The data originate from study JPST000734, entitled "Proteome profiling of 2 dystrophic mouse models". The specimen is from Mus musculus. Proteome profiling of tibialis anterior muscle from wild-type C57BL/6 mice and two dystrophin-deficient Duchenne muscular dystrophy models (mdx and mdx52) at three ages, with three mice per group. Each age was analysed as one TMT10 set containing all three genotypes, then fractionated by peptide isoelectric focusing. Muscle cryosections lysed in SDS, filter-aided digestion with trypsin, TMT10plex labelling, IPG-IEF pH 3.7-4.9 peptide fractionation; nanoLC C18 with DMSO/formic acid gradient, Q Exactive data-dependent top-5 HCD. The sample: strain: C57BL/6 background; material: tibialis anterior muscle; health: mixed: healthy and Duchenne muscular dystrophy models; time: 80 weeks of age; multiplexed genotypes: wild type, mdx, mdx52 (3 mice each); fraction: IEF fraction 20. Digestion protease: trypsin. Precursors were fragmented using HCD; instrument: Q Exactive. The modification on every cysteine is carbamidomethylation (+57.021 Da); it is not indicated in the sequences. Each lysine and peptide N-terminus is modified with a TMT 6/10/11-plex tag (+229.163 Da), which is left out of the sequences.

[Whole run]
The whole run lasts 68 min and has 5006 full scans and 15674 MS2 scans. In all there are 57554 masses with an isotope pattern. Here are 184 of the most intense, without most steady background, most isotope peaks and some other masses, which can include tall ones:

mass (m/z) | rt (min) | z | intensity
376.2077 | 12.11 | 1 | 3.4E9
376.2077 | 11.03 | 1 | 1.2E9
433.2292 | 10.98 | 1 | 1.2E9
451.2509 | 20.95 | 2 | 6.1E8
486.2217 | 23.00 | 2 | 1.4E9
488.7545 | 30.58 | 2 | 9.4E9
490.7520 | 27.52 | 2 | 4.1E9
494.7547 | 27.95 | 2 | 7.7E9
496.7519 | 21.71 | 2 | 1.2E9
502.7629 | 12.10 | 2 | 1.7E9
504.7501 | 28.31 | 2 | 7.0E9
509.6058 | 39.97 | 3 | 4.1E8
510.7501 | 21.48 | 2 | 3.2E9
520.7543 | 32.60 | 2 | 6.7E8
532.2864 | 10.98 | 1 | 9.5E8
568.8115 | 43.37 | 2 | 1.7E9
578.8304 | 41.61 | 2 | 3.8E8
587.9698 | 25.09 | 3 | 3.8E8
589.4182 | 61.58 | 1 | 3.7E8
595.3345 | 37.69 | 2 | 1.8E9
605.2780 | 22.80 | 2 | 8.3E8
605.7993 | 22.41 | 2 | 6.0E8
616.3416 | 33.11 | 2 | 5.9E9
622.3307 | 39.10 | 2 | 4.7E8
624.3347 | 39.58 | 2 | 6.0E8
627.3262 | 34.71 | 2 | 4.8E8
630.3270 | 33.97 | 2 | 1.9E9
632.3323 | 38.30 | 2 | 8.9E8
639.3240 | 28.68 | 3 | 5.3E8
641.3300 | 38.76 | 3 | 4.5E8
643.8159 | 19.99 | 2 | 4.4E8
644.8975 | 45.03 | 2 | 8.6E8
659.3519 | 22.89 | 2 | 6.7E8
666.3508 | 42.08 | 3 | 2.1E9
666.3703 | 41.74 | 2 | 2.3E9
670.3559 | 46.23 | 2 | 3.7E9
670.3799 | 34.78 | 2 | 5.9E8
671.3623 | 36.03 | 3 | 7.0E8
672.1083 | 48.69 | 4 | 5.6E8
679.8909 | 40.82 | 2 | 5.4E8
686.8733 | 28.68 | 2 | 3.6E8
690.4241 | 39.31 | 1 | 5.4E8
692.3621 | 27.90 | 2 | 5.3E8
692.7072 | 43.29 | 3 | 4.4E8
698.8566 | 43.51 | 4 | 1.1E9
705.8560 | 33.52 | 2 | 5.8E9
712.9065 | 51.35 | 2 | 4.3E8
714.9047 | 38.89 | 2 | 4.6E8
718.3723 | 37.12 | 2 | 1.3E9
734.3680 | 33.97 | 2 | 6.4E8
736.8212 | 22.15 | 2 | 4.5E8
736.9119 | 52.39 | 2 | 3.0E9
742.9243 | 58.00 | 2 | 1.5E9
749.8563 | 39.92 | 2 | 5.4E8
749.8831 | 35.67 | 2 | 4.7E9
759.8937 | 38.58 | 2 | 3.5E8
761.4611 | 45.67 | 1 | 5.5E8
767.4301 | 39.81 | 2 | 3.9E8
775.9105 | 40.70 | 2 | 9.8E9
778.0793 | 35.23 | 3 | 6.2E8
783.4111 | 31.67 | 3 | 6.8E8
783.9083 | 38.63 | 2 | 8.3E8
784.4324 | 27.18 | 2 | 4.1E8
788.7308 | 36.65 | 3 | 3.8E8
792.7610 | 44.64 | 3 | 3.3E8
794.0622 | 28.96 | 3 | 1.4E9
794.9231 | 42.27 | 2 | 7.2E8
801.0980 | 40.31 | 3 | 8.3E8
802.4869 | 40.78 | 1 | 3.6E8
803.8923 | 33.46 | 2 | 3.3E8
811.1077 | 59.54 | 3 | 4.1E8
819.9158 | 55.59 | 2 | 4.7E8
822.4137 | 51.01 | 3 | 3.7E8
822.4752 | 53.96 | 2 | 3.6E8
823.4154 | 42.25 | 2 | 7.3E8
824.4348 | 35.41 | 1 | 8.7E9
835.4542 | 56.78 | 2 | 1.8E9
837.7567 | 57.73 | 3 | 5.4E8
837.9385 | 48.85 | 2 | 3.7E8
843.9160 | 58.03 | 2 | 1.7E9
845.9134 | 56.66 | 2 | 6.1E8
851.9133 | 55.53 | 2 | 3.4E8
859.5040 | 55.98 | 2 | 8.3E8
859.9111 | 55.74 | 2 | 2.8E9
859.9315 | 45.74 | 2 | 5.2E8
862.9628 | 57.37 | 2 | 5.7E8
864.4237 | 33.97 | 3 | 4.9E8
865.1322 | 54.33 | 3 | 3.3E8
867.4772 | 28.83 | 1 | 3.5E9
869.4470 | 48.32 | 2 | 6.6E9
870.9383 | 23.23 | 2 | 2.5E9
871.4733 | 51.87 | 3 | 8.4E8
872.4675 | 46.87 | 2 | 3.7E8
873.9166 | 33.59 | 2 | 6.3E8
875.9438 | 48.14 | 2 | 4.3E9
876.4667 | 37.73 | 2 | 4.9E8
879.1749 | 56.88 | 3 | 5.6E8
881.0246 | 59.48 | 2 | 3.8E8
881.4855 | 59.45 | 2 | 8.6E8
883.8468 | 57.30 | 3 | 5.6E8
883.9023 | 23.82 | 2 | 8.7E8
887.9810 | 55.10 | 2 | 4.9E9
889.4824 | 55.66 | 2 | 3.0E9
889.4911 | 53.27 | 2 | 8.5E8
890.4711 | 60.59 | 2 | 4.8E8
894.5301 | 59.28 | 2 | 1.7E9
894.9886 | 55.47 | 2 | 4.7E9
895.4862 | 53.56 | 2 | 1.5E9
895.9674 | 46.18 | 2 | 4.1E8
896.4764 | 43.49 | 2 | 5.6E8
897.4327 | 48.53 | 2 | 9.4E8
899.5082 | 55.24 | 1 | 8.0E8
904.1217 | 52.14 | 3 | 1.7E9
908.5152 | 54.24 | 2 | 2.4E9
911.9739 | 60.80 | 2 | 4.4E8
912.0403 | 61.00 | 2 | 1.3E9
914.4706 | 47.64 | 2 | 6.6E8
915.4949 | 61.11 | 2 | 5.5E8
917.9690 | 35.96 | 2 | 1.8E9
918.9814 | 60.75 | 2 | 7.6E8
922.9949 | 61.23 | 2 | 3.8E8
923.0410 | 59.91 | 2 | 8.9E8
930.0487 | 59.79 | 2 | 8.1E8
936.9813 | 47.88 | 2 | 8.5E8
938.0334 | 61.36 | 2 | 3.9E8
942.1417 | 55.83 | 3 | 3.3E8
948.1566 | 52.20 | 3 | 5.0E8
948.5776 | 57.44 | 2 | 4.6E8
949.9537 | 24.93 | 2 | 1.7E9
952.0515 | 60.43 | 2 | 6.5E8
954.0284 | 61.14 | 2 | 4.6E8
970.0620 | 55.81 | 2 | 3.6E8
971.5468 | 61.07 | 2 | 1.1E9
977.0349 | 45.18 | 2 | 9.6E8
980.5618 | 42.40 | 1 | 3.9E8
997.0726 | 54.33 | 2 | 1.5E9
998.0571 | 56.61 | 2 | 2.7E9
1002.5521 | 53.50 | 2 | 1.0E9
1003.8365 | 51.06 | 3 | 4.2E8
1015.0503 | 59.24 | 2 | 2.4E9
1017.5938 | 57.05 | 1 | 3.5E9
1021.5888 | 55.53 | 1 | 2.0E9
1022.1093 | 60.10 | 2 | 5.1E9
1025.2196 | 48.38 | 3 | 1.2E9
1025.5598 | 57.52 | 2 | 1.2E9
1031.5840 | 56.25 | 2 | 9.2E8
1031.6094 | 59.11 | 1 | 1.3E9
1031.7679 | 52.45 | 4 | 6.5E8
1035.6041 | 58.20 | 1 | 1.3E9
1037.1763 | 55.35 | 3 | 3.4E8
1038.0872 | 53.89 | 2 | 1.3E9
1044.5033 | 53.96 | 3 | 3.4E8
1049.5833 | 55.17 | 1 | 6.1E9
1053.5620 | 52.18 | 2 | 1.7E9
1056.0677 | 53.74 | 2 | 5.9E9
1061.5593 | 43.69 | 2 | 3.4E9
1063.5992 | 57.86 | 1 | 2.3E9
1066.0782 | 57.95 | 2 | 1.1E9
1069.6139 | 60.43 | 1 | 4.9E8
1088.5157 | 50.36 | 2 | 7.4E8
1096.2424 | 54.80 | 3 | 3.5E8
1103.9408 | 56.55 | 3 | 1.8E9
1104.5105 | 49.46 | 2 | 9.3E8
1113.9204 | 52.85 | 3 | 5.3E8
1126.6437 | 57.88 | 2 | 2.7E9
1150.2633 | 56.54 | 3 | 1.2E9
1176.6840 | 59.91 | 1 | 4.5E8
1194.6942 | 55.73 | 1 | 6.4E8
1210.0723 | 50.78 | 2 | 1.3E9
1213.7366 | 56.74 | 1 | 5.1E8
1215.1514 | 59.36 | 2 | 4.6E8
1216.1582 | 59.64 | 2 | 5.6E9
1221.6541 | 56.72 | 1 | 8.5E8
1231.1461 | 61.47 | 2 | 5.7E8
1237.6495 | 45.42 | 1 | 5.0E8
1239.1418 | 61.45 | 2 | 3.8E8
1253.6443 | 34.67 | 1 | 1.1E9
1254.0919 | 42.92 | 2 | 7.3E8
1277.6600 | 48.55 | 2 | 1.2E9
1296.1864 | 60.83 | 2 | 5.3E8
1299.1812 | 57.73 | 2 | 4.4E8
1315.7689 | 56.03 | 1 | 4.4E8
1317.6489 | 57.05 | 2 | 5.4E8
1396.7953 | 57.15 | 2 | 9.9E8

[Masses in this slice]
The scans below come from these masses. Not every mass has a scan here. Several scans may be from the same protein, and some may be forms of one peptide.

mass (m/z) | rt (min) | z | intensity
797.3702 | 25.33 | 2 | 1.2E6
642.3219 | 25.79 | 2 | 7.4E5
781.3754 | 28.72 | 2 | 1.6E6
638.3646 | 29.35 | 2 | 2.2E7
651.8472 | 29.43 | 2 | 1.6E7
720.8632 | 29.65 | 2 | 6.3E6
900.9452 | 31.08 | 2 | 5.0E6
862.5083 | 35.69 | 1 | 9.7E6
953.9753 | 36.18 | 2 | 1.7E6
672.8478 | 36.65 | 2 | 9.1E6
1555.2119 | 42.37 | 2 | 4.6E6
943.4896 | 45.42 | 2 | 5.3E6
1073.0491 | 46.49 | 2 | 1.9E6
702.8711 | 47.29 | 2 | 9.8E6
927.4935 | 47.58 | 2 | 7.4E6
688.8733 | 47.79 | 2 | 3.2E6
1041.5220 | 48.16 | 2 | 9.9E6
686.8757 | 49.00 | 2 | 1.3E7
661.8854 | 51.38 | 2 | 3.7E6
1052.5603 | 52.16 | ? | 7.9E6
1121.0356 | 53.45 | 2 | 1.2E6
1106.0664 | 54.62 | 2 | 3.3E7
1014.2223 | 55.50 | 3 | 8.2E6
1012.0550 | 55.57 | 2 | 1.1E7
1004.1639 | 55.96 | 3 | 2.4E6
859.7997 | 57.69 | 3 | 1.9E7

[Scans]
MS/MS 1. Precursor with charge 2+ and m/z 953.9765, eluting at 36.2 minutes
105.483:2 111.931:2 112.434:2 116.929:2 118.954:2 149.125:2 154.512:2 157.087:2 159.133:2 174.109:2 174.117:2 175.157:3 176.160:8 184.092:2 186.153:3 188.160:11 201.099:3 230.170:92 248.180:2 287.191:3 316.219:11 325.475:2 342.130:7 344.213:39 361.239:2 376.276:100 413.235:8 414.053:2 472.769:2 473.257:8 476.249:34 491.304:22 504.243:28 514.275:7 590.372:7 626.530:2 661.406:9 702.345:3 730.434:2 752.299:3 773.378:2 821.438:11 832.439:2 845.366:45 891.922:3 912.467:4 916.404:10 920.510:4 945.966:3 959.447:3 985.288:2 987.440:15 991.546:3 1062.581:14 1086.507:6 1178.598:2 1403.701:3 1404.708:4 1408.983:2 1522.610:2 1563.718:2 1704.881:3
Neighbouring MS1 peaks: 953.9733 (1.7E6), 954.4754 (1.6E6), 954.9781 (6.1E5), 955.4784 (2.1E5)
Fragment ions: 376.276 y1 +K, 491.304 y2 +D, 590.372 y3 +V, 661.406 y4 +A, 821.438 y5 +C, 920.510 y6 +V, 991.546 y7 +A, 1062.581 y8 +A, 1403.701 y11 +PED, 344.213 b1 +N, 504.243 b2 +C, 845.366 b5 +PED, 916.404 b6 +A, 987.440 b7 +A, 1086.507 b8 +V, 316.219 a1, 476.249 a2, 959.447 a7, 342.130 internal PED, 230.170 intact tag, 1404.708 y11 iso1
Sequence: NCPEDAAVCAVDK (confidence 99%)

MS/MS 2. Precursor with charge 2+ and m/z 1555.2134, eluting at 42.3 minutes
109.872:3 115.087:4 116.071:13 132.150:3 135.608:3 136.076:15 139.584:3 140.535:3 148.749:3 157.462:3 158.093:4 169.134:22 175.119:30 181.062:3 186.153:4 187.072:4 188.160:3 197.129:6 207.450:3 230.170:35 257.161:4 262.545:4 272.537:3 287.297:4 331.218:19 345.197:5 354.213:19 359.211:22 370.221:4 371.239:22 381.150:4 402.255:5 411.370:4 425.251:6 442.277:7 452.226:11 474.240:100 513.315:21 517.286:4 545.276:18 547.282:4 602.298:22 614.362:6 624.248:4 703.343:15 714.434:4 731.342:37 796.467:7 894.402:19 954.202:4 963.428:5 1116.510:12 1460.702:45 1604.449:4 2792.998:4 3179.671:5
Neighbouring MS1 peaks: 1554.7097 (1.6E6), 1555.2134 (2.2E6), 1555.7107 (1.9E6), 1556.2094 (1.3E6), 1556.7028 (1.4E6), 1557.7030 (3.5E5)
Fragment ions: 175.119 y1 +R, 371.239 y3 +PV, 442.277 y4 +A, 513.315 y5 +A, 614.362 y6 +T, 359.211 b1 +E, 474.240 b2 +D, 545.276 b3 +A, 602.298 b4 +G, 731.342 b5 +E, 894.402 b6 +Y, 158.093 y1-NH3, 257.161 y2-NH3, 354.213 y3-NH3, 425.251 y4-NH3, 796.467 y8-CH4SO, 963.428 b7-H2O, 331.218 a1, 517.286 a3, 703.343 a5, 169.134 internal PV-CO, 187.072 internal DA, 197.129 internal PV, 136.076 immonium Y, 230.170 intact tag
Sequence: EDAGEYSCTCGSQTTSATLM[Oxidation]VTAAPVR isolated at M+1 (confidence 90%)

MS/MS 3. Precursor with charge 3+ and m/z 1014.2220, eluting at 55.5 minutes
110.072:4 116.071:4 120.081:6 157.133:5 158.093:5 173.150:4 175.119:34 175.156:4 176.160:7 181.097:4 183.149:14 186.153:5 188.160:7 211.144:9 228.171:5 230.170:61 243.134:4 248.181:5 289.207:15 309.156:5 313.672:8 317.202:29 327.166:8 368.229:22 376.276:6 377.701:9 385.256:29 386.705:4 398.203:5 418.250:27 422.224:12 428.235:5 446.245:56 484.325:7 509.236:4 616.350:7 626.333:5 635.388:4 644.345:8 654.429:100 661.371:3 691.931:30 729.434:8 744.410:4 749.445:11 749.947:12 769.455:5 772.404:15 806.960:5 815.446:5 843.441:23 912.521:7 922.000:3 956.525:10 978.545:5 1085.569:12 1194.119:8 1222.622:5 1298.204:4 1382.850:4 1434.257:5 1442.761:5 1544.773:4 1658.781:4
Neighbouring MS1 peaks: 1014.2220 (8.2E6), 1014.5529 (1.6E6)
Fragment ions: 175.119 y1 +R, 385.256 y3 +PL, 484.325 y4 +V, 654.429 y6 +GI, 769.455 y7 +D, 912.521 y8 +E[Methyl], 635.388 y9^2+ +K, 1382.850 y10 +I, 691.931 y10^2+, 749.445 y11^2+ +D, 806.960 y12^2+ +D, 922.000 y14^2+ +TE, 978.545 y15^2+ +L, 1298.204 y21^2+, 317.202 b1 +S, 446.245 b2 +E, 644.345 b4 +PT, 772.404 b5 +Q, 843.441 b6 +A, 956.525 b7 +L, 1085.569 b8 +E, 1658.781 b13, 1194.119 b17^2+, 1222.622 b18^2+ +G, 158.093 y1-NH3, 368.229 y3-NH3, 428.235 b2-H2O, 626.333 b4-H2O, 289.207 a1, 418.250 a2, 616.350 a4, 744.410 a5, 815.446 a6, 183.149 internal PL-CO, 211.144 internal PL, 243.134 internal LE, 309.156 internal PTQ-H2O, 327.166 internal PTQ, 398.203 internal PTQA, 729.434 internal DIKE[Methyl], 230.170 intact tag, 749.947 y11^2+ iso1
Sequence: SEPTQALELTEDDIKE[Methyl]DGIVPLR (confidence 90%)

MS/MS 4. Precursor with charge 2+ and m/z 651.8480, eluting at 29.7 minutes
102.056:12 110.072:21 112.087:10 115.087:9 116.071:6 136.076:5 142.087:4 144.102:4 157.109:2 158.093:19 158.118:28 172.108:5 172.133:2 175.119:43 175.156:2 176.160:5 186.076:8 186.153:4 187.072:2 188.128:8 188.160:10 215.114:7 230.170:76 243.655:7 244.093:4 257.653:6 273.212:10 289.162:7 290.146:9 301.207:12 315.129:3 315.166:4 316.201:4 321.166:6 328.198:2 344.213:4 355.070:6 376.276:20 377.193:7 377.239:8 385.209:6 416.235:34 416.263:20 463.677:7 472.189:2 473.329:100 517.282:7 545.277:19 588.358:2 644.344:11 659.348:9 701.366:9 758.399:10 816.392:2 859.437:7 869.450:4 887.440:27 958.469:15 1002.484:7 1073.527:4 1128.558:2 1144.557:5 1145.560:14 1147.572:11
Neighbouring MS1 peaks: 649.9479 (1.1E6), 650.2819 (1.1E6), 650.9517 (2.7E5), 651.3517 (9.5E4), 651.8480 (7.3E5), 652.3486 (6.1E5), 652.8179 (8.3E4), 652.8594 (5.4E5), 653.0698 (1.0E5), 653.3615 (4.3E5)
Fragment ions: 175.119 y1 +R, 416.263 y4 +ALG, 659.348 y7 +GGE, 1002.484 y10 +DEV, 301.207 b1 +A, 416.235 b2 +D, 545.277 b3 +E, 644.344 b4 +V, 701.366 b5 +G, 887.440 b7 +GE, 958.469 b8 +A, 157.109 y1-H2O, 158.093 y1-NH3, 215.114 y2-NH3, 328.198 y3-NH3, 869.450 y9-H2O, 273.212 a1, 517.282 a3, 859.437 a7, 244.093 internal GGE, 315.129 internal GGEA, 102.056 immonium E, 112.087 immonium R-NH3, 230.170 intact tag
Sequence: ADEVGGEALGR (confidence 99%)

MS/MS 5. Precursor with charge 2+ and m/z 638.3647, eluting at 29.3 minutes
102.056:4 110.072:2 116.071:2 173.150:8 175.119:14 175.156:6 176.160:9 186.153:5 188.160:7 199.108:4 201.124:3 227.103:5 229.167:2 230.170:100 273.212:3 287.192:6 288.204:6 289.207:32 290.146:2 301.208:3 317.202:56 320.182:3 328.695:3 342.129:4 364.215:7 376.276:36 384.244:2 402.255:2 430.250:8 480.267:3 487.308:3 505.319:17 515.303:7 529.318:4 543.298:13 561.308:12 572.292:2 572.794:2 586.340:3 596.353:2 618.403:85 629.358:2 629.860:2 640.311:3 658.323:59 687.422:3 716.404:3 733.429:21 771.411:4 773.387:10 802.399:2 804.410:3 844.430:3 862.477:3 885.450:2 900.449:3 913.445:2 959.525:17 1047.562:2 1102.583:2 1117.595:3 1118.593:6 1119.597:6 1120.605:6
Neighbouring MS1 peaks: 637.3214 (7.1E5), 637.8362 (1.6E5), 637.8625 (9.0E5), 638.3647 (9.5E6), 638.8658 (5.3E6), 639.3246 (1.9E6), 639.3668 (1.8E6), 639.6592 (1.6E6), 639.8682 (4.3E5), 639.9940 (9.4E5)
Fragment ions: 376.276 y1 +K, 505.319 y2 +E, 618.403 y3 +L, 733.429 y4 +D, 862.477 y5 +E, 959.525 y6 +P, 480.267 y6^2+, 317.202 b1 +S, 543.298 b3 +PE, 658.323 b4 +D, 771.411 b5 +L, 900.449 b6 +E, 487.308 y2-H2O, 716.404 y4-NH3, 640.311 b4-H2O, 289.207 a1, 515.303 a3, 629.358 precursor-H2O^2+, 199.108 internal PE-CO, 227.103 internal PE, 342.129 internal PED, 102.056 immonium E, 230.170 intact tag, 629.860 precursor-H2O^2+ iso1
Sequence: SPEDLEK (confidence 99%)

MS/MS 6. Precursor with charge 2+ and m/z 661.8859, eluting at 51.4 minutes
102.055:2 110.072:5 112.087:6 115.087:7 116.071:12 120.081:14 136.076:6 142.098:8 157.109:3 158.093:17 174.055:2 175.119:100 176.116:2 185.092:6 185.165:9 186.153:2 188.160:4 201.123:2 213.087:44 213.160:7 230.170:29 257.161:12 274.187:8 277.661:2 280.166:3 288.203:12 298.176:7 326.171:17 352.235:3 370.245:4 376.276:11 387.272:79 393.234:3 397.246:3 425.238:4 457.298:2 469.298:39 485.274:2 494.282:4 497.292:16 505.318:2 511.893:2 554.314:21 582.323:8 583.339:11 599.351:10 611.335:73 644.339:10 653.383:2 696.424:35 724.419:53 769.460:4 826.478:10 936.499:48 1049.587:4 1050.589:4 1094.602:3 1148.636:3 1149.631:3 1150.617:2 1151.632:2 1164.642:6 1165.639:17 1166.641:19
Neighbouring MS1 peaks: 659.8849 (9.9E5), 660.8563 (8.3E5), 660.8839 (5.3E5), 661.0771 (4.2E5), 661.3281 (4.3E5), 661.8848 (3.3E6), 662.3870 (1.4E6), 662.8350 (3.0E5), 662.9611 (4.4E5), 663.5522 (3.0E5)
Fragment ions: 175.119 y1 +R, 274.187 y2 +V, 387.272 y3 +I, 599.351 y5 +PD, 769.460 y7 +GL, 826.478 y8 +G, 497.292 b3 +D[Dehydrated]GL, 554.314 b4 +G, 611.335 b5 +G, 724.419 b6 +L, 936.499 b8 +PD, 1049.587 b9 +I, 157.109 y1-H2O, 158.093 y1-NH3, 257.161 y2-NH3, 370.245 y3-NH3, 485.274 y4-NH3, 582.323 y5-NH3, 469.298 a3, 583.339 a5, 696.424 a6, 185.092 internal PD-CO, 185.165 internal IV-CO, 213.087 internal PD, 213.160 internal IV, 326.171 internal LPD, 425.238 internal PDIV, 112.087 immonium R-NH3, 230.170 intact tag, 1050.589 b9 iso1
Sequence: D[Dehydrated]GLGGLPDIVR (confidence 85%)

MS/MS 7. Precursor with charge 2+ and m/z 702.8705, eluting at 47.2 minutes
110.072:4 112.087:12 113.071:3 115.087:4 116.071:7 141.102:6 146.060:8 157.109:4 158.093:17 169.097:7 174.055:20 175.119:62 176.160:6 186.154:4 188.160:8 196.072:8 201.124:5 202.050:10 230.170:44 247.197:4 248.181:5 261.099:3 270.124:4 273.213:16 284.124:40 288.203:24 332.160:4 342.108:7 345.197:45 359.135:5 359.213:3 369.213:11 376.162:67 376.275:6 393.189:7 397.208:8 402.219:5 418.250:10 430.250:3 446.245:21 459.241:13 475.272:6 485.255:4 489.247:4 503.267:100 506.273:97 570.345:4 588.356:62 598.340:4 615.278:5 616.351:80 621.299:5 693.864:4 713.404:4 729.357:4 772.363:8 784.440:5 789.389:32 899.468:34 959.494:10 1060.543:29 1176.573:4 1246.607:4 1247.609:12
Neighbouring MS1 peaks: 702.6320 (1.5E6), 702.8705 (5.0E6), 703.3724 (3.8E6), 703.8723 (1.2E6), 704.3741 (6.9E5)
Fragment ions: 175.119 y1 +R, 393.189 y2 +W[Dioxidation], 506.273 y3 +I, 621.299 y4 +D, 789.389 y6 +PA, 959.494 y8 +GI, 1060.543 y9 +T, 345.197 b1 +D, 446.245 b2 +T, 503.267 b3 +G, 616.351 b4 +I, 713.404 b5 +P, 784.440 b6 +A, 899.468 b7 +D, 157.109 y1-H2O, 158.093 y1-NH3, 376.162 y2-NH3, 489.247 y3-NH3, 772.363 y6-NH3, 485.255 b3-H2O, 598.340 b4-H2O, 418.250 a2, 475.272 a3, 588.356 a4, 693.864 precursor-H2O^2+, 141.102 internal PA-CO, 169.097 internal PA, 284.124 internal PAD, 332.160 internal IW[Dioxidation], 369.213 internal TGIP, 397.208 internal IPAD, 615.278 internal PADIW[Dioxidation], 112.087 immonium R-NH3, 230.170 intact tag
Sequence: DTGIPADIW[Dioxidation]R (confidence 90%)

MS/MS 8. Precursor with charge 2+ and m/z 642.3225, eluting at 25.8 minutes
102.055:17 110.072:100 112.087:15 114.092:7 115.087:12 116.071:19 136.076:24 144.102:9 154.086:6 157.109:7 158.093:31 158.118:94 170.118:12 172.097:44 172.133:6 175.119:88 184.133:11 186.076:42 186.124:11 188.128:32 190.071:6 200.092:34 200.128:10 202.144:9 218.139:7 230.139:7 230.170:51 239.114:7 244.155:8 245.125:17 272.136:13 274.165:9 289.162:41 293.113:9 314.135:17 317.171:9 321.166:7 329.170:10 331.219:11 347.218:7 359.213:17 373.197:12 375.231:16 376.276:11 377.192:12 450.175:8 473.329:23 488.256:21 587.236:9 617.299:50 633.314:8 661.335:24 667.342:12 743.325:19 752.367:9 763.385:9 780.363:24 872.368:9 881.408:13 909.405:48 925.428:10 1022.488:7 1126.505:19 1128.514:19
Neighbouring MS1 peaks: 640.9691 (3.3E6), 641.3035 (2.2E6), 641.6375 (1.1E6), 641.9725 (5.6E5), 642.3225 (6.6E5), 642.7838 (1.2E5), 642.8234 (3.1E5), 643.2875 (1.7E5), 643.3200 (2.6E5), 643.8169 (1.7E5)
Fragment ions: 175.119 y1 +R, 375.231 y3 +IS, 667.342 y5 +YE, 925.428 y7 +EE, 359.213 b1 +E, 488.256 b2 +E, 617.299 b3 +E, 780.363 b4 +Y, 909.405 b5 +E, 1022.488 b6 +I, 157.109 y1-H2O, 158.093 y1-NH3, 245.125 y2-NH3, 331.219 a1, 752.367 a4, 881.408 a5, 633.314 precursor-H2O^2+, 102.055 immonium E, 112.087 immonium R-NH3, 136.076 immonium Y, 230.170 intact tag
Sequence: EEEYEISR (confidence 99%)

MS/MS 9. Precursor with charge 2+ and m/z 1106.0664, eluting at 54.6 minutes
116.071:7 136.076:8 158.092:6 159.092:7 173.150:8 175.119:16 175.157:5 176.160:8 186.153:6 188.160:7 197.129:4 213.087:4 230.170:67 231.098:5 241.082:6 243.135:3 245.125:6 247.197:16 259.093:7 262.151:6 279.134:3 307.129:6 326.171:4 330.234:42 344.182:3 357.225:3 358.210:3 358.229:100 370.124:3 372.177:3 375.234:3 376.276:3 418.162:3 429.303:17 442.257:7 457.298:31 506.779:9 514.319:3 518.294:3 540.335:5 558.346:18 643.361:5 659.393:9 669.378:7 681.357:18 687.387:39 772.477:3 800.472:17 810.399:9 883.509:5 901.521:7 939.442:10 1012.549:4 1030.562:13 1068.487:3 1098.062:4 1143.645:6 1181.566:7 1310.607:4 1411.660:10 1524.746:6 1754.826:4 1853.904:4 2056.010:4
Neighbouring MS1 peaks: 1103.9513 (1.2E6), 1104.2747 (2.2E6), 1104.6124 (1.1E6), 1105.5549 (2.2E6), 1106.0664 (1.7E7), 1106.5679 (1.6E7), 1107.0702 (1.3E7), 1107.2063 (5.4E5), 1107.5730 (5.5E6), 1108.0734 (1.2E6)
Fragment ions: 175.119 y1 +R, 262.151 y2 +S, 375.234 y3 +I, 518.294 y4 +E[Methyl], 681.357 y5 +Y, 810.399 y6 +E, 939.442 y7 +E, 1068.487 y8 +E, 1181.566 y9 +I, 1310.607 y10 +E, 1411.660 y11 +T, 1524.746 y12 +I, 1754.826 y14 +TE, 1853.904 y15 +V, 358.229 b1 +Q, 457.298 b2 +V, 558.346 b3 +T, 687.387 b4 +E, 800.472 b5 +I, 901.521 b6 +T, 1030.562 b7 +E, 1143.645 b8 +I, 158.092 y1-NH3, 245.125 y2-NH3, 357.225 y3-H2O, 358.210 y3-NH3, 540.335 b3-H2O, 669.378 b4-H2O, 883.509 b6-H2O, 1012.549 b7-H2O, 330.234 a1, 429.303 a2, 659.393 a4, 772.477 a5, 213.087 internal TE-H2O, 231.098 internal TE, 241.082 internal EE-H2O, 243.135 internal EI, 259.093 internal EE, 279.134 internal YE[Methyl]-CO, 307.129 internal YE[Methyl], 326.171 internal TEI-H2O, 344.182 internal TEI, 372.177 internal EIE, 136.076 immonium Y, 230.170 intact tag
Sequence: QVTEITEIEEEYE[Methyl]ISR (confidence 90%)

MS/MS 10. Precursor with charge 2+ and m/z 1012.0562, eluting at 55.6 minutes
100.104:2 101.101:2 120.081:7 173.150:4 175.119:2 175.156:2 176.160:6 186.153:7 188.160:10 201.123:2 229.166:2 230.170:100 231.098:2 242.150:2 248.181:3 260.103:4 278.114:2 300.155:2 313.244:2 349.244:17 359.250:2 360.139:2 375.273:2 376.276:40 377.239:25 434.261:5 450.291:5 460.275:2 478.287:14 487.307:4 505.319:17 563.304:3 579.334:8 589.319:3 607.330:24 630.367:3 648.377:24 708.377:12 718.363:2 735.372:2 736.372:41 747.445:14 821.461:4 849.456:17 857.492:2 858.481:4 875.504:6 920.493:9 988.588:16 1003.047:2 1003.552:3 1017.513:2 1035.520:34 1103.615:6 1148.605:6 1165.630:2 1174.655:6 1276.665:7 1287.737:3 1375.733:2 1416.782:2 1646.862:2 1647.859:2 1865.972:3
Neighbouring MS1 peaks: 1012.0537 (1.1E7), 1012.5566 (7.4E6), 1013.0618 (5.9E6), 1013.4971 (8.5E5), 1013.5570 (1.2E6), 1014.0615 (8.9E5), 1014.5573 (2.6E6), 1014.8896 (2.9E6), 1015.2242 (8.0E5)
Fragment ions: 376.276 y1 +K, 505.319 y2 +E, 648.377 y3 +E[Methyl], 747.445 y4 +V, 875.504 y5 +Q, 988.588 y6 +L, 1103.615 y7 +D, 1174.655 y8 +A, 1287.737 y9 +L, 1416.782 y10 +E, 1646.862 y12 +TE, 377.239 b1 +F, 478.287 b2 +T, 607.330 b3 +E, 736.372 b4 +E, 849.456 b5 +L, 920.493 b6 +A, 1035.520 b7 +D, 1148.605 b8 +L, 1276.665 b9 +Q, 1375.733 b10 +V, 359.250 y1-NH3, 487.307 y2-H2O, 630.367 y3-H2O, 857.492 y5-H2O, 858.481 y5-NH3, 460.275 b2-H2O, 589.319 b3-H2O, 718.363 b4-H2O, 1017.513 b7-H2O, 349.244 a1, 450.291 a2, 579.334 a3, 708.377 a4, 821.461 a5, 1003.047 precursor-H2O^2+, 231.098 internal TE, 242.150 internal LQ, 300.155 internal LAD, 360.139 internal TEE, 120.081 immonium F, 230.170 intact tag, 1003.552 precursor-H2O^2+ iso1, 1647.859 y12 iso1
Sequence: FTEELADLQVE[Methyl]EK (confidence 90%)

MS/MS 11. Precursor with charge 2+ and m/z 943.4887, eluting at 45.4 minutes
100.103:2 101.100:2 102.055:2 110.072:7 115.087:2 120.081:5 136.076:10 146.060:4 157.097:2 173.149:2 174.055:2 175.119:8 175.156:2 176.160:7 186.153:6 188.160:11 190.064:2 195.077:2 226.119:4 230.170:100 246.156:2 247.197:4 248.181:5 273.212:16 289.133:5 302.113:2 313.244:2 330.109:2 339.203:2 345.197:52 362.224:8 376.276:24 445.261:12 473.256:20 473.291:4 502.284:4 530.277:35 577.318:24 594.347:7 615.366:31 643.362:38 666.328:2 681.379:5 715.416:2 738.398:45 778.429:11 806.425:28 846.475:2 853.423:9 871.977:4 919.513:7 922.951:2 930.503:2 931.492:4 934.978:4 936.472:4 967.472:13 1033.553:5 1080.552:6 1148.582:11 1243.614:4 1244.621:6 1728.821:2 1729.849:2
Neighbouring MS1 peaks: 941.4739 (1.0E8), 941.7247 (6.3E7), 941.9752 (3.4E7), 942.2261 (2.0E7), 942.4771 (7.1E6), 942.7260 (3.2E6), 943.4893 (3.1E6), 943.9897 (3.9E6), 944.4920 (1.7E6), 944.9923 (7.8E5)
Fragment ions: 376.276 y1 +K, 594.347 y2 +W[Dioxidation], 681.379 y3 +S, 738.398 y4 +G, 853.423 y5 +D, 967.472 y6 +N, 1080.552 y7 +I, 1243.614 y8 +Y, 345.197 b1 +D, 473.256 b2 +Q, 530.277 b3 +G, 643.362 b4 +L, 806.425 b5 +Y, 919.513 b6 +I, 1033.553 b7 +N, 1148.582 b8 +D, 577.318 y2-NH3, 445.261 a2, 502.284 a3, 615.366 a4, 778.429 a5, 934.978 precursor-NH3^2+, 136.076 immonium Y, 230.170 intact tag
Sequence: DQGLYINDGSW[Dioxidation]K (confidence 90%)

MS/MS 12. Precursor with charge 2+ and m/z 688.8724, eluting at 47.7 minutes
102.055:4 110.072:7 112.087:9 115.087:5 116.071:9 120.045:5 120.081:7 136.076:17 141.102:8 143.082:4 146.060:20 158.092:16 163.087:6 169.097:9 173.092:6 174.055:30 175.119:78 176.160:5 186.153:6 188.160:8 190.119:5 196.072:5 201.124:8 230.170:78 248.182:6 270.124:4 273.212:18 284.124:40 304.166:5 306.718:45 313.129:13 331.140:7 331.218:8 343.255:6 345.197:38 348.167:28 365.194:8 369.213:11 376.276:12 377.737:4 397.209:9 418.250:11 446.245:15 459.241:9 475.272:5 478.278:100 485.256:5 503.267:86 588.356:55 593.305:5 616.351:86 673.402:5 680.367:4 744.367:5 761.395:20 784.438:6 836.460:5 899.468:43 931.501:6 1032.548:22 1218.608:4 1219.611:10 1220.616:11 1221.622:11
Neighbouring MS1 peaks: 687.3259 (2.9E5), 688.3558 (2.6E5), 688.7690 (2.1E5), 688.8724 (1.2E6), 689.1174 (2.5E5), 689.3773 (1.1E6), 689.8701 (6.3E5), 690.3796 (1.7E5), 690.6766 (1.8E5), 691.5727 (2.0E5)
Relative to scan 7, the neutral mass is about 28.00 Da lighter. Recurring here: scan 7's b1, b2, b3, b4, b6, b7 and y1. Shifted by that mass: that scan's y2 to 365.194, y3 to 478.278, y4 to 593.305, y6 to 761.395, y8 to 931.501.
Fragment ions: 175.119 y1 +R, 365.194 y2 +W[Trp->Kynurenin], 478.278 y3 +I, 593.305 y4 +D, 761.395 y6 +PA, 931.501 y8 +GI, 1032.548 y9 +T, 345.197 b1 +D, 446.245 b2 +T, 503.267 b3 +G, 616.351 b4 +I, 784.438 b6 +PA, 899.468 b7 +D, 158.092 y1-NH3, 348.167 y2-NH3, 744.367 y6-NH3, 485.256 b3-H2O, 418.250 a2, 475.272 a3, 588.356 a4, 141.102 internal PA-CO, 169.097 internal PA, 284.124 internal PAD, 304.166 internal IW[Trp->Kynurenin], 369.213 internal TGIP, 397.209 internal IPAD, 112.087 immonium R-NH3, 230.170 intact tag
Sequence: DTGIPADIW[Trp->Kynurenin]R (confidence 90%)

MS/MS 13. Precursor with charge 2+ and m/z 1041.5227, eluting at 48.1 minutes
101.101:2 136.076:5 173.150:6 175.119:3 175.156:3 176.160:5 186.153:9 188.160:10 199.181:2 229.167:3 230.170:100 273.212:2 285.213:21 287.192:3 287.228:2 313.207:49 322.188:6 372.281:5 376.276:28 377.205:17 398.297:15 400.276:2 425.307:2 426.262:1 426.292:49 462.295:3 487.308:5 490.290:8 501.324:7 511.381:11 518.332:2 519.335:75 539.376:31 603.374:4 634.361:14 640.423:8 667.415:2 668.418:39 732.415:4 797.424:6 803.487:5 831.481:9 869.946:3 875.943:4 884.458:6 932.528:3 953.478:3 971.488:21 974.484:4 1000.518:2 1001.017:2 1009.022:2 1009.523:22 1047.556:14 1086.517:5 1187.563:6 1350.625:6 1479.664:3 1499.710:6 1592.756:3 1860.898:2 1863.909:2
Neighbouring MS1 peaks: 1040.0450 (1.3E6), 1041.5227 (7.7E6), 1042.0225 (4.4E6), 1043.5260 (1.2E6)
Fragment ions: 376.276 y1 +K, 519.335 y2 +E[Methyl], 634.361 y3 +D, 797.424 y4 +Y, 884.458 y5 +S, 971.488 y6 +S, 1086.517 y7 +D, 1187.563 y8 +T, 1350.625 y9 +Y, 1479.664 y10 +E, 1592.756 y11 +L, 377.205 b1 +M[Oxidation], 490.290 b2 +L, 603.374 b3 +L, 732.415 b4 +E, 501.324 y2-H2O, 953.478 y6-H2O, 426.292 b2-CH4SO, 539.376 b3-CH4SO, 668.418 b4-CH4SO, 831.481 b5-CH4SO, 932.528 b6-CH4SO, 1047.556 b7-CH4SO, 1499.710 b11-CH4SO, 462.295 a2, 1009.523 precursor-CH4SO^2+, 136.076 immonium Y, 230.170 intact tag
Sequence: M[Oxidation]LLEYTDSSYDE[Methyl]K (confidence 90%)

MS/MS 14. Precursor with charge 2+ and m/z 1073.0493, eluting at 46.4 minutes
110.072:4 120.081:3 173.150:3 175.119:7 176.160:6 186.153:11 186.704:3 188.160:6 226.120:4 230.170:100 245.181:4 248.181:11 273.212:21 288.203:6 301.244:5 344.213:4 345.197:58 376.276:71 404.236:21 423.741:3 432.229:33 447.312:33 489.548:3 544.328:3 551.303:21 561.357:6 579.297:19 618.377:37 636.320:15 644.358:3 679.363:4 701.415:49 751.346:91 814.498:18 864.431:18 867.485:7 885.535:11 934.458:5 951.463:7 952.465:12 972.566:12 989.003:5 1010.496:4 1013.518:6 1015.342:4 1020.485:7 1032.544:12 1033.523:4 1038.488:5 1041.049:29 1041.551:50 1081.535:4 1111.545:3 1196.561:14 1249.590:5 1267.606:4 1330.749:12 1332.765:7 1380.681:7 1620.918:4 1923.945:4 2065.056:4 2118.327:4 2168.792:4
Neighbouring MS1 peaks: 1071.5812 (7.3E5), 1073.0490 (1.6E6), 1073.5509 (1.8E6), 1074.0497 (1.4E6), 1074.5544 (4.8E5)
Fragment ions: 376.276 y1 +K, 447.312 y2 +A, 561.357 y3 +N, 618.377 y4 +G, 345.197 b1 +D, 432.229 b2 +S, 579.297 b3 +F, 636.320 b4 +G, 751.346 b5 +D, 864.431 b6 +L, 951.463 b7 +S, 1038.488 b8 +S, 1196.561 b10 +AS, 1267.606 b11 +A, 1380.681 b12 +I, 544.328 y3-NH3, 701.415 y5-CH4SO, 814.498 y6-CH4SO, 885.535 y7-CH4SO, 972.566 y8-CH4SO, 1330.749 y12-CH4SO, 1020.485 b8-H2O, 1249.590 b11-H2O, 404.236 a2, 551.303 a3, 1010.496 a8, 1041.049 precursor-CH4SO^2+, 120.081 immonium F, 230.170 intact tag, 1041.551 precursor-CH4SO^2+ iso1
Sequence: DSFGDLSSASAIM[Oxidation]GNAK (confidence 99%)

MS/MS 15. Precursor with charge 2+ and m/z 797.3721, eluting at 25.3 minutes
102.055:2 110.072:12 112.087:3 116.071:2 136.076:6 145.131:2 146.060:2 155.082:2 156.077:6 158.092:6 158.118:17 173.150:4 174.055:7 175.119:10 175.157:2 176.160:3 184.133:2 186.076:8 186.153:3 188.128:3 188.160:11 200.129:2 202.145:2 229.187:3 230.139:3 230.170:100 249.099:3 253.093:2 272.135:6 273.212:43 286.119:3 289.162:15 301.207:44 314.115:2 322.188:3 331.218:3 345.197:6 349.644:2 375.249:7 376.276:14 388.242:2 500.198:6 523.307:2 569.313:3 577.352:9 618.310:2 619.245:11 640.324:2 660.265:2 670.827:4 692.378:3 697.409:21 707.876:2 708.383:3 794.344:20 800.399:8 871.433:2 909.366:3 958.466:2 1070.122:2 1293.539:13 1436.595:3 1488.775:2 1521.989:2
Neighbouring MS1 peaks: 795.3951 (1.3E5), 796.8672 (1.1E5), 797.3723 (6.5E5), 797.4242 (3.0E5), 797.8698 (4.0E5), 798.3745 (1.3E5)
Fragment ions: 175.119 y1 +R, 289.162 y2 +N, 794.344 y6, 909.366 y7 +D, 1293.539 y11, 301.207 b1 +A, 800.399 b6, 871.433 b7 +A, 958.466 b8 +S, 158.092 y1-NH3, 272.135 y2-NH3, 619.245 y4-NH3, 273.212 a1, 500.198 internal PGTED, 102.055 immonium E, 112.087 immonium R-NH3, 230.170 intact tag
Sequence: APGTEDASW[Dioxidation]ENR (confidence 90%)

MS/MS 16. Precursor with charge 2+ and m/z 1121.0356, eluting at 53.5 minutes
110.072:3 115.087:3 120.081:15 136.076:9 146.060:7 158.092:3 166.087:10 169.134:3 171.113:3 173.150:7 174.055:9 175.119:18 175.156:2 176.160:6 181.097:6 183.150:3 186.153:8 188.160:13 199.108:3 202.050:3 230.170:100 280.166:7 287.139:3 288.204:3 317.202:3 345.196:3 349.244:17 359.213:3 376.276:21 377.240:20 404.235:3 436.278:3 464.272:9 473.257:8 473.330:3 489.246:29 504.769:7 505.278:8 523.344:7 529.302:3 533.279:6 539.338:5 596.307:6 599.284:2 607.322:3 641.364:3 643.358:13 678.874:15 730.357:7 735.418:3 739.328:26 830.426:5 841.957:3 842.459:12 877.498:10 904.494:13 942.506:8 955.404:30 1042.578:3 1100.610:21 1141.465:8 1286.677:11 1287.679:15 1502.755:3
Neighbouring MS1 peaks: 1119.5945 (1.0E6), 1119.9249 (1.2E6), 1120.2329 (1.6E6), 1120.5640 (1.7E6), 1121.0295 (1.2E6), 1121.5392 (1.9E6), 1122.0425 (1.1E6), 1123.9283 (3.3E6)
Fragment ions: 175.119 y1 +R, 288.204 y2 +L, 607.322 y4 +TW[Dioxidation], 904.494 y7 +PTV, 1100.610 y9 +PV, 1286.677 y11 +GE, 1502.755 y13 +TD, 377.240 b1 +F, 464.272 b2 +S, 739.328 b4 +CD, 955.404 b6 +TD, 1141.465 b8 +GE, 158.092 y1-NH3, 489.246 y3-NH3, 349.244 a1, 436.278 a2, 596.307 a3, 120.081 immonium F, 230.170 intact tag, 1287.679 y11 iso1
Sequence: FSCDTDGEPVPTVTW[Dioxidation]LR (confidence 90%)

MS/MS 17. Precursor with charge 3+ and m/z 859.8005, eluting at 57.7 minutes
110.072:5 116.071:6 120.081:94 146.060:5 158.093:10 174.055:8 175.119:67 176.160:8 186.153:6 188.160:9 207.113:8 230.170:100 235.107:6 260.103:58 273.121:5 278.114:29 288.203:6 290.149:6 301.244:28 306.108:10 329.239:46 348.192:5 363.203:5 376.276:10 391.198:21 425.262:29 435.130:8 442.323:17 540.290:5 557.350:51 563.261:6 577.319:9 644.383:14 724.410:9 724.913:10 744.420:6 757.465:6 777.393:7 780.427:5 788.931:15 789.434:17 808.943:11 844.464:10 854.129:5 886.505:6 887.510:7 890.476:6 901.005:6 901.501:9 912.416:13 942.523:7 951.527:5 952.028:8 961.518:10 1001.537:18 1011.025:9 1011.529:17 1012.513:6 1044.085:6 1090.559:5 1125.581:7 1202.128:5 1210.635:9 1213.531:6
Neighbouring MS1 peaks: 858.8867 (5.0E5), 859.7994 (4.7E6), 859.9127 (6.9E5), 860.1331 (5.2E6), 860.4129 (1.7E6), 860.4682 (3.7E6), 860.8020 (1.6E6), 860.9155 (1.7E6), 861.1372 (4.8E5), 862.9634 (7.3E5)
Fragment ions: 175.119 y1 +R, 290.149 y2 +D, 563.261 y5 +AMA, 777.393 y7 +TL, 890.476 y8 +L, 961.518 y9 +A, 1090.559 y10 +E, 724.410 y11^2+ +K, 788.931 y12^2+ +E, 1011.025 y16^2+, 329.239 b1 +V, 442.323 b2 +I, 557.350 b3 +D, 644.383 b4 +S, 757.465 b5 +L, 886.505 b6 +E, 1001.537 b7 +D, 744.420 b9^2+ +EK, 808.943 b10^2+ +E, 844.464 b11^2+ +A, 901.005 b12^2+ +L, 951.527 b13^2+ +T, 158.093 y1-NH3, 273.121 y2-NH3, 942.523 b13-H2O^2+, 301.244 a1, 854.129 precursor-NH3^3+, 230.170 intact tag, 724.913 y11^2+ iso1, 789.434 y12^2+ iso1, 901.501 b12^2+ iso1, 952.028 b13^2+ iso1, 1011.529 y16^2+ iso1
Sequence: VIDSLEDEKEALTLAMADR (confidence 99%)

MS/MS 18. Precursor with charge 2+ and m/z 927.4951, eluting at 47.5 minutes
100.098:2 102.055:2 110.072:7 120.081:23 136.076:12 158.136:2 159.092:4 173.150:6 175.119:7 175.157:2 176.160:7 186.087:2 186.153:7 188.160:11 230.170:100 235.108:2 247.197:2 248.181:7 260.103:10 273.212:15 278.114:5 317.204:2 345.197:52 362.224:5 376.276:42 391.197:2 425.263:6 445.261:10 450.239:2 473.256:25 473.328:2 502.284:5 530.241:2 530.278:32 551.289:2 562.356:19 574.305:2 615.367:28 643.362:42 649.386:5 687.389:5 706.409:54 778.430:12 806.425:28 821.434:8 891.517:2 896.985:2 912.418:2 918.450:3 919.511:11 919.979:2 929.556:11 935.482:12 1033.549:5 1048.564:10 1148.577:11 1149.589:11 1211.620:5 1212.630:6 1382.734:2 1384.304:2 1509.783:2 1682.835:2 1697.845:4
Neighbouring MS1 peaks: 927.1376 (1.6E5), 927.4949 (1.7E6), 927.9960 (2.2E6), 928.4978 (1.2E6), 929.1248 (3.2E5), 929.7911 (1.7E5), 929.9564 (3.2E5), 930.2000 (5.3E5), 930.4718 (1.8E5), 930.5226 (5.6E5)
Against scan 11, the neutral mass is about 31.99 Da lighter. The peaks in common include scan 11's b2, b3, b4, b5, b6, b7, b8 and y1. Moved by the same mass: scan 11's y2 to 562.356, y3 to 649.386, y4 to 706.409, y5 to 821.434, y6 to 935.482.
Fragment ions: 376.276 y1 +K, 562.356 y2 +W, 649.386 y3 +S, 706.409 y4 +G, 821.434 y5 +D, 935.482 y6 +N, 1048.564 y7 +I, 1211.620 y8 +Y, 1509.783 y11 +QGL, 345.197 b1 +D, 473.256 b2 +Q, 530.278 b3 +G, 643.362 b4 +L, 806.425 b5 +Y, 919.511 b6 +I, 1033.549 b7 +N, 1148.577 b8 +D, 918.450 y6-NH3, 317.204 a1, 445.261 a2, 502.284 a3, 615.367 a4, 778.430 a5, 891.517 a6, 186.087 internal QG, 391.197 internal YIN, 136.076 immonium Y, 159.092 immonium W, 230.170 intact tag, 1149.589 b8 iso1, 1212.630 y8 iso1
Sequence: DQGLYINDGSWK (confidence 99%)

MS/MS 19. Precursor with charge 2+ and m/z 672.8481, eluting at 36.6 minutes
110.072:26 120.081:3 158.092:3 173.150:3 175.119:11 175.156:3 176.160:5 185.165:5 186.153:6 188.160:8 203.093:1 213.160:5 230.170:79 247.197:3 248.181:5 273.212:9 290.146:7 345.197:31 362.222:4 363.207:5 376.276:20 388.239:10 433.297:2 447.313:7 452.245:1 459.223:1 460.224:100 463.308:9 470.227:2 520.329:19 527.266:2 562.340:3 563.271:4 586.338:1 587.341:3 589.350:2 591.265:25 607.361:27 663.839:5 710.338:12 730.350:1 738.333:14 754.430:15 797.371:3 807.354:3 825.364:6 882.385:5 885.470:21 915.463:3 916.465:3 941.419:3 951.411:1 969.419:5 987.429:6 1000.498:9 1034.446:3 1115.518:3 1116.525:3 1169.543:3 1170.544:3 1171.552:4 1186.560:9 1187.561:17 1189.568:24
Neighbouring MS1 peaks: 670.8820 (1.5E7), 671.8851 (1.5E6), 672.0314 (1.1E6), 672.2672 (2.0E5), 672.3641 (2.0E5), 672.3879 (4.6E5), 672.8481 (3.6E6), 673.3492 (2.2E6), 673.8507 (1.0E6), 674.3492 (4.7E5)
Fragment ions: 376.276 y1 +K, 463.308 y2 +S, 520.329 y3 +G, 607.361 y4 +S, 754.430 y5 +F, 885.470 y6 +M, 1000.498 y7 +N[Deamidated], 345.197 b1 +D, 460.224 b2 +N[Deamidated], 591.265 b3 +M, 738.333 b4 +F, 825.364 b5 +S, 882.385 b6 +G, 969.419 b7 +S, 589.350 y4-H2O, 807.354 b5-H2O, 951.411 b7-H2O, 563.271 a3, 710.338 a4, 797.371 a5, 941.419 a7, 663.839 precursor-H2O^2+, 120.081 immonium F, 230.170 intact tag
Sequence: DN[Deamidated]MFSGSK (confidence 99%)

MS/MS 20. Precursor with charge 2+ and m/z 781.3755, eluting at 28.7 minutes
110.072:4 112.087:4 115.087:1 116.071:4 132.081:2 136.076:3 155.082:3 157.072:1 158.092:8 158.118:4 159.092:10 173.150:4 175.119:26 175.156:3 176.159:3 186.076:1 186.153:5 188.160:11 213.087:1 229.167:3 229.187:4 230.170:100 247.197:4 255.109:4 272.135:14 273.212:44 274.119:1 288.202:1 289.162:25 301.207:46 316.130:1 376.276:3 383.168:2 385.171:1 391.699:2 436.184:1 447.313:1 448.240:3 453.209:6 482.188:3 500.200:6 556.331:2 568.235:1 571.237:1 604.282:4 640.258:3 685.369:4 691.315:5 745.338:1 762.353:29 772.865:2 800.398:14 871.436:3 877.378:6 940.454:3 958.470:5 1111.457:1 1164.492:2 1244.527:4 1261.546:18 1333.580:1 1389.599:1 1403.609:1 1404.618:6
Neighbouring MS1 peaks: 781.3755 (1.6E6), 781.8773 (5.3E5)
Against scan 15, the neutral mass is about 31.99 Da lighter. Shared peaks include that scan's b1, b6, b7, b8, y1 and y2. Moved by the same mass: that scan's y6 to 762.353, y7 to 877.378, y11 to 1261.546.
Fragment ions: 175.119 y1 +R, 289.162 y2 +N, 604.282 y4 +WE, 691.315 y5 +S, 762.353 y6 +A, 877.378 y7 +D, 1164.492 y10 +GTE, 1261.546 y11 +P, 301.207 b1 +A, 556.331 b4 +PGT, 685.369 b5 +E, 800.398 b6 +D, 871.436 b7 +A, 958.470 b8 +S, 158.092 y1-NH3, 272.135 y2-NH3, 1244.527 y11-NH3, 940.454 b8-H2O, 273.212 a1, 772.865 precursor-NH3^2+, 155.082 internal PG, 274.119 internal SW, 316.130 internal WE, 385.171 internal PGTE, 500.200 internal PGTED, 571.237 internal PGTEDA, 112.087 immonium R-NH3, 159.092 immonium W, 230.170 intact tag
Sequence: APGTEDASWENR (confidence 99%)

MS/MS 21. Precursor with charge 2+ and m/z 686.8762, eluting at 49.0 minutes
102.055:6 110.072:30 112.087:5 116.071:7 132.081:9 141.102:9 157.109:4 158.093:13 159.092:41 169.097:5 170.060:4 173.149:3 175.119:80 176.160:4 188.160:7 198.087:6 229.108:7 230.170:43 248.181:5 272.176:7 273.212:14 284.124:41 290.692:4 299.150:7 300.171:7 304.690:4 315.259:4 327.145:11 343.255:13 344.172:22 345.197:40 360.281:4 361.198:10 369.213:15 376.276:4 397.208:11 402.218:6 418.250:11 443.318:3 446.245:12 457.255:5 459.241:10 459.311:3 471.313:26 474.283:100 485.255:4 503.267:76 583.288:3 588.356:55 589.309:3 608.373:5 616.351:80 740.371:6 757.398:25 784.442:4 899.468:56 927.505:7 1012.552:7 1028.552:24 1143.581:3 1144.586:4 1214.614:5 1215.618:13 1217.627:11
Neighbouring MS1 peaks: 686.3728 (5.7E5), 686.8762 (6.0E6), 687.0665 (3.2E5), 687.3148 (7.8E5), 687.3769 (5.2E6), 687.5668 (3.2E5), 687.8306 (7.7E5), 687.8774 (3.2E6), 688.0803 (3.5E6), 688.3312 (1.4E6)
Relative to scan 12, this peptide measures about 3.99 Da lighter. The peaks in common include scan 12's b1, b2, b3, b4, b6, b7 and y1. Moved by the same mass: that scan's y2 to 361.198, y3 to 474.283, y4 to 589.309, y6 to 757.398, y8 to 927.505.
Fragment ions: 175.119 y1 +R, 361.198 y2 +W, 474.283 y3 +I, 589.309 y4 +D, 757.398 y6 +PA, 927.505 y8 +GI, 1028.552 y9 +T, 345.197 b1 +D, 446.245 b2 +T, 503.267 b3 +G, 616.351 b4 +I, 784.442 b6 +PA, 899.468 b7 +D, 1012.552 b8 +I, 157.109 y1-H2O, 158.093 y1-NH3, 344.172 y2-NH3, 457.255 y3-NH3, 740.371 y6-NH3, 485.255 b3-H2O, 418.250 a2, 588.356 a4, 141.102 internal PA-CO, 169.097 internal PA, 272.176 internal IW-CO, 284.124 internal PAD, 300.171 internal IW, 369.213 internal TGIP, 397.208 internal IPAD, 583.288 internal PADIW, 112.087 immonium R-NH3, 159.092 immonium W, 230.170 intact tag
Sequence: DTGIPADIWR (confidence 99%)

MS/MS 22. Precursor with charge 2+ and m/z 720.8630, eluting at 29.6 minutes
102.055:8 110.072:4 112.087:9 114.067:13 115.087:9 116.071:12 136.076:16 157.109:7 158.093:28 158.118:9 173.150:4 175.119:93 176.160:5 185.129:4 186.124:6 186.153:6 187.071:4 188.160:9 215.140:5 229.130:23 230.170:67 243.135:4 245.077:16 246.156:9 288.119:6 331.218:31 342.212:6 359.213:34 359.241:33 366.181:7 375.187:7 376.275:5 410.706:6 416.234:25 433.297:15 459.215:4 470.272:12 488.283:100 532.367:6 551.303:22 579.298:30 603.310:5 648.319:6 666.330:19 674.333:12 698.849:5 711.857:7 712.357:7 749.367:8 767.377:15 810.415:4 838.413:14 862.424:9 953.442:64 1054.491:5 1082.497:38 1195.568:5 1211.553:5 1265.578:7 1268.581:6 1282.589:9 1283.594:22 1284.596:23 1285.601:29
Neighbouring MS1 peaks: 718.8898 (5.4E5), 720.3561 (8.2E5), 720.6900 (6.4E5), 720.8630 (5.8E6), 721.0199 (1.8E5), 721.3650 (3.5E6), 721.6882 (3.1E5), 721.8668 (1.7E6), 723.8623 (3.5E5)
Fragment ions: 175.119 y1 +R, 246.156 y2 +A, 359.241 y3 +L, 488.283 y4 +E, 603.310 y5 +D, 862.424 y8 +STA, 359.213 b1 +E, 416.234 b2 +G, 579.298 b3 +Y, 666.330 b4 +S, 767.377 b5 +T, 838.413 b6 +A, 953.442 b7 +D, 1195.568 b9 +EL, 157.109 y1-H2O, 158.093 y1-NH3, 229.130 y2-NH3, 342.212 y3-NH3, 470.272 y4-H2O, 648.319 b4-H2O, 749.367 b5-H2O, 331.218 a1, 551.303 a3, 810.415 a6, 711.857 precursor-H2O^2+, 185.129 internal LA, 187.071 internal AD, 215.140 internal EL-CO, 243.135 internal EL, 245.077 internal DE, 288.119 internal TAD, 102.055 immonium E, 112.087 immonium R-NH3, 136.076 immonium Y, 230.170 intact tag, 712.357 precursor-H2O^2+ iso1
Sequence: EGYSTADELAR (confidence 99%)

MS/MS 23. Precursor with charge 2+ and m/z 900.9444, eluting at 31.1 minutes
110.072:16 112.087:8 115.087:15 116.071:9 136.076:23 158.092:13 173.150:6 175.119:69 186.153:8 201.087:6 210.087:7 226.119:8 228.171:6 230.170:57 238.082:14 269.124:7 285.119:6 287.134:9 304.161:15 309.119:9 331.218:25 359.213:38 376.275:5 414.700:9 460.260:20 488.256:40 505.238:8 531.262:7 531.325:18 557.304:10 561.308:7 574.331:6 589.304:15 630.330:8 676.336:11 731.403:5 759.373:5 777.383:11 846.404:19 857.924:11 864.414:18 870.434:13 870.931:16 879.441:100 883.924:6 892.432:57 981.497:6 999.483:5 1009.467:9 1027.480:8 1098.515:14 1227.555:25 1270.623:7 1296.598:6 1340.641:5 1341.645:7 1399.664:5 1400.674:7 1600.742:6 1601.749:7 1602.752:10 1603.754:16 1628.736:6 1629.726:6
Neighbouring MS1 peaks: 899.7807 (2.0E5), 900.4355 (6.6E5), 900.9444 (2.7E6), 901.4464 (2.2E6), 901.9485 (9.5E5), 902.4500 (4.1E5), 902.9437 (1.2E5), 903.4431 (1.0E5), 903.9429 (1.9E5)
Fragment ions: 175.119 y1 +R, 304.161 y2 +E, 460.260 y3 +R, 359.213 b1 +E, 488.256 b2 +E, 589.304 b3 +T, 676.336 b4 +S, 777.383 b5 +T, 864.414 b6 +S, 1027.480 b7 +Y, 1098.515 b8 +A, 1227.555 b9 +E, 1340.641 b10 +L, 158.092 y1-NH3, 287.134 y2-NH3, 759.373 b5-H2O, 846.404 b6-H2O, 1009.467 b7-H2O, 331.218 a1, 561.308 a3, 999.483 a7, 201.087 internal AE, 112.087 immonium R-NH3, 136.076 immonium Y, 230.170 intact tag, 1341.645 b10 iso1
Sequence: EETSTSYAELRER isolated at M+1 (confidence 90%)

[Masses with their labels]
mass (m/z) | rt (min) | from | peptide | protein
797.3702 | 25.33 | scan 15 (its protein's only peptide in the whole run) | APGTEDASW[Dioxidation]ENR | Cep68 (rests on one peptide)
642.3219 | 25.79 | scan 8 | EEEYEISR | Ttn
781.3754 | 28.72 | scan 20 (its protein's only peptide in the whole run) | APGTEDASWENR | Cep68 (rests on one peptide)
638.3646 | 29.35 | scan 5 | SPEDLEK | Gpi (or a close relative)
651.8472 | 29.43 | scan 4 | ADEVGGEALGR | a variant or close relative of Hbb-b1
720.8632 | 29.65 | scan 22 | EGYSTADELAR | Obscn
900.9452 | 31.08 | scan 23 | EETSTSYAELRER isolated at M+1 | Ttn
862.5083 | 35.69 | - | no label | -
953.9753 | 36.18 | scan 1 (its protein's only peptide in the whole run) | NCPEDAAVCAVDK | Igf2r (rests on one peptide)
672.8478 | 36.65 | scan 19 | DN[Deamidated]MFSGSK | Gpi
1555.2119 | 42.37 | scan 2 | EDAGEYSCTCGSQTTSATLM[Oxidation]VTAAPVR isolated at M+1 | Obscn
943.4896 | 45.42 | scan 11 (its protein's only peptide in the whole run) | DQGLYINDGSW[Dioxidation]K | Nmnat3 (rests on one peptide)
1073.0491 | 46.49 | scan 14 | DSFGDLSSASAIM[Oxidation]GNAK | Hbb-b1 (or a close relative)
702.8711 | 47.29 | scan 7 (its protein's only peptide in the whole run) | DTGIPADIW[Dioxidation]R | Mars1 (rests on one peptide)
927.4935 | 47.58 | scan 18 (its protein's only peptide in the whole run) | DQGLYINDGSWK | Nmnat3 (rests on one peptide)
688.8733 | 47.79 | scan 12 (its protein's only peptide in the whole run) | DTGIPADIW[Trp->Kynurenin]R | Mars1 (rests on one peptide)
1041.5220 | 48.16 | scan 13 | M[Oxidation]LLEYTDSSYDE[Methyl]K | Gstm1
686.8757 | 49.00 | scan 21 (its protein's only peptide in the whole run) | DTGIPADIWR | Mars1 (rests on one peptide)
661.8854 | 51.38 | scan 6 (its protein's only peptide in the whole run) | D[Dehydrated]GLGGLPDIVR | Usp5 (rests on one peptide)
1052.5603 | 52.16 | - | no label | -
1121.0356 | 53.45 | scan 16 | FSCDTDGEPVPTVTW[Dioxidation]LR | Ttn
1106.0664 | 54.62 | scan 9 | QVTEITEIEEEYE[Methyl]ISR | Ttn
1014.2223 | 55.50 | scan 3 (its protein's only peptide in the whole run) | SEPTQALELTEDDIKE[Methyl]DGIVPLR | Txnl1 (rests on one peptide)
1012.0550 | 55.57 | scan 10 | FTEELADLQVE[Methyl]EK | Obscn
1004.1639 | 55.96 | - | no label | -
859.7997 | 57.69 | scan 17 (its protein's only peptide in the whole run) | VIDSLEDEKEALTLAMADR | Synm (rests on one peptide)

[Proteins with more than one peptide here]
- Scans 2, 10 and 22: 3 peptides of Obscurin (Obscn, A2AAJ9). These scans cover residues 3350-3362, 4899-4925 and 5733-5743 of its 8886 residues.
- Scans 4 and 14: 2 peptides of Hemoglobin subunit beta-1 (Hbb-b1, P02088) or of its close relatives.
- Scans 5 and 19: 2 peptides of Glucose-6-phosphate isomerase (Gpi, P06745). These scans cover residues 82-89 and 455-461 of its 558 residues. 1 of the peptides could also come from a close relative.
- Scans 8, 9, 16 and 23: 4 peptides of Titin (Ttn, A2ASS6). These scans cover residues 33958-33970, 34029-34044 and 34369-34385 of its 35213 residues.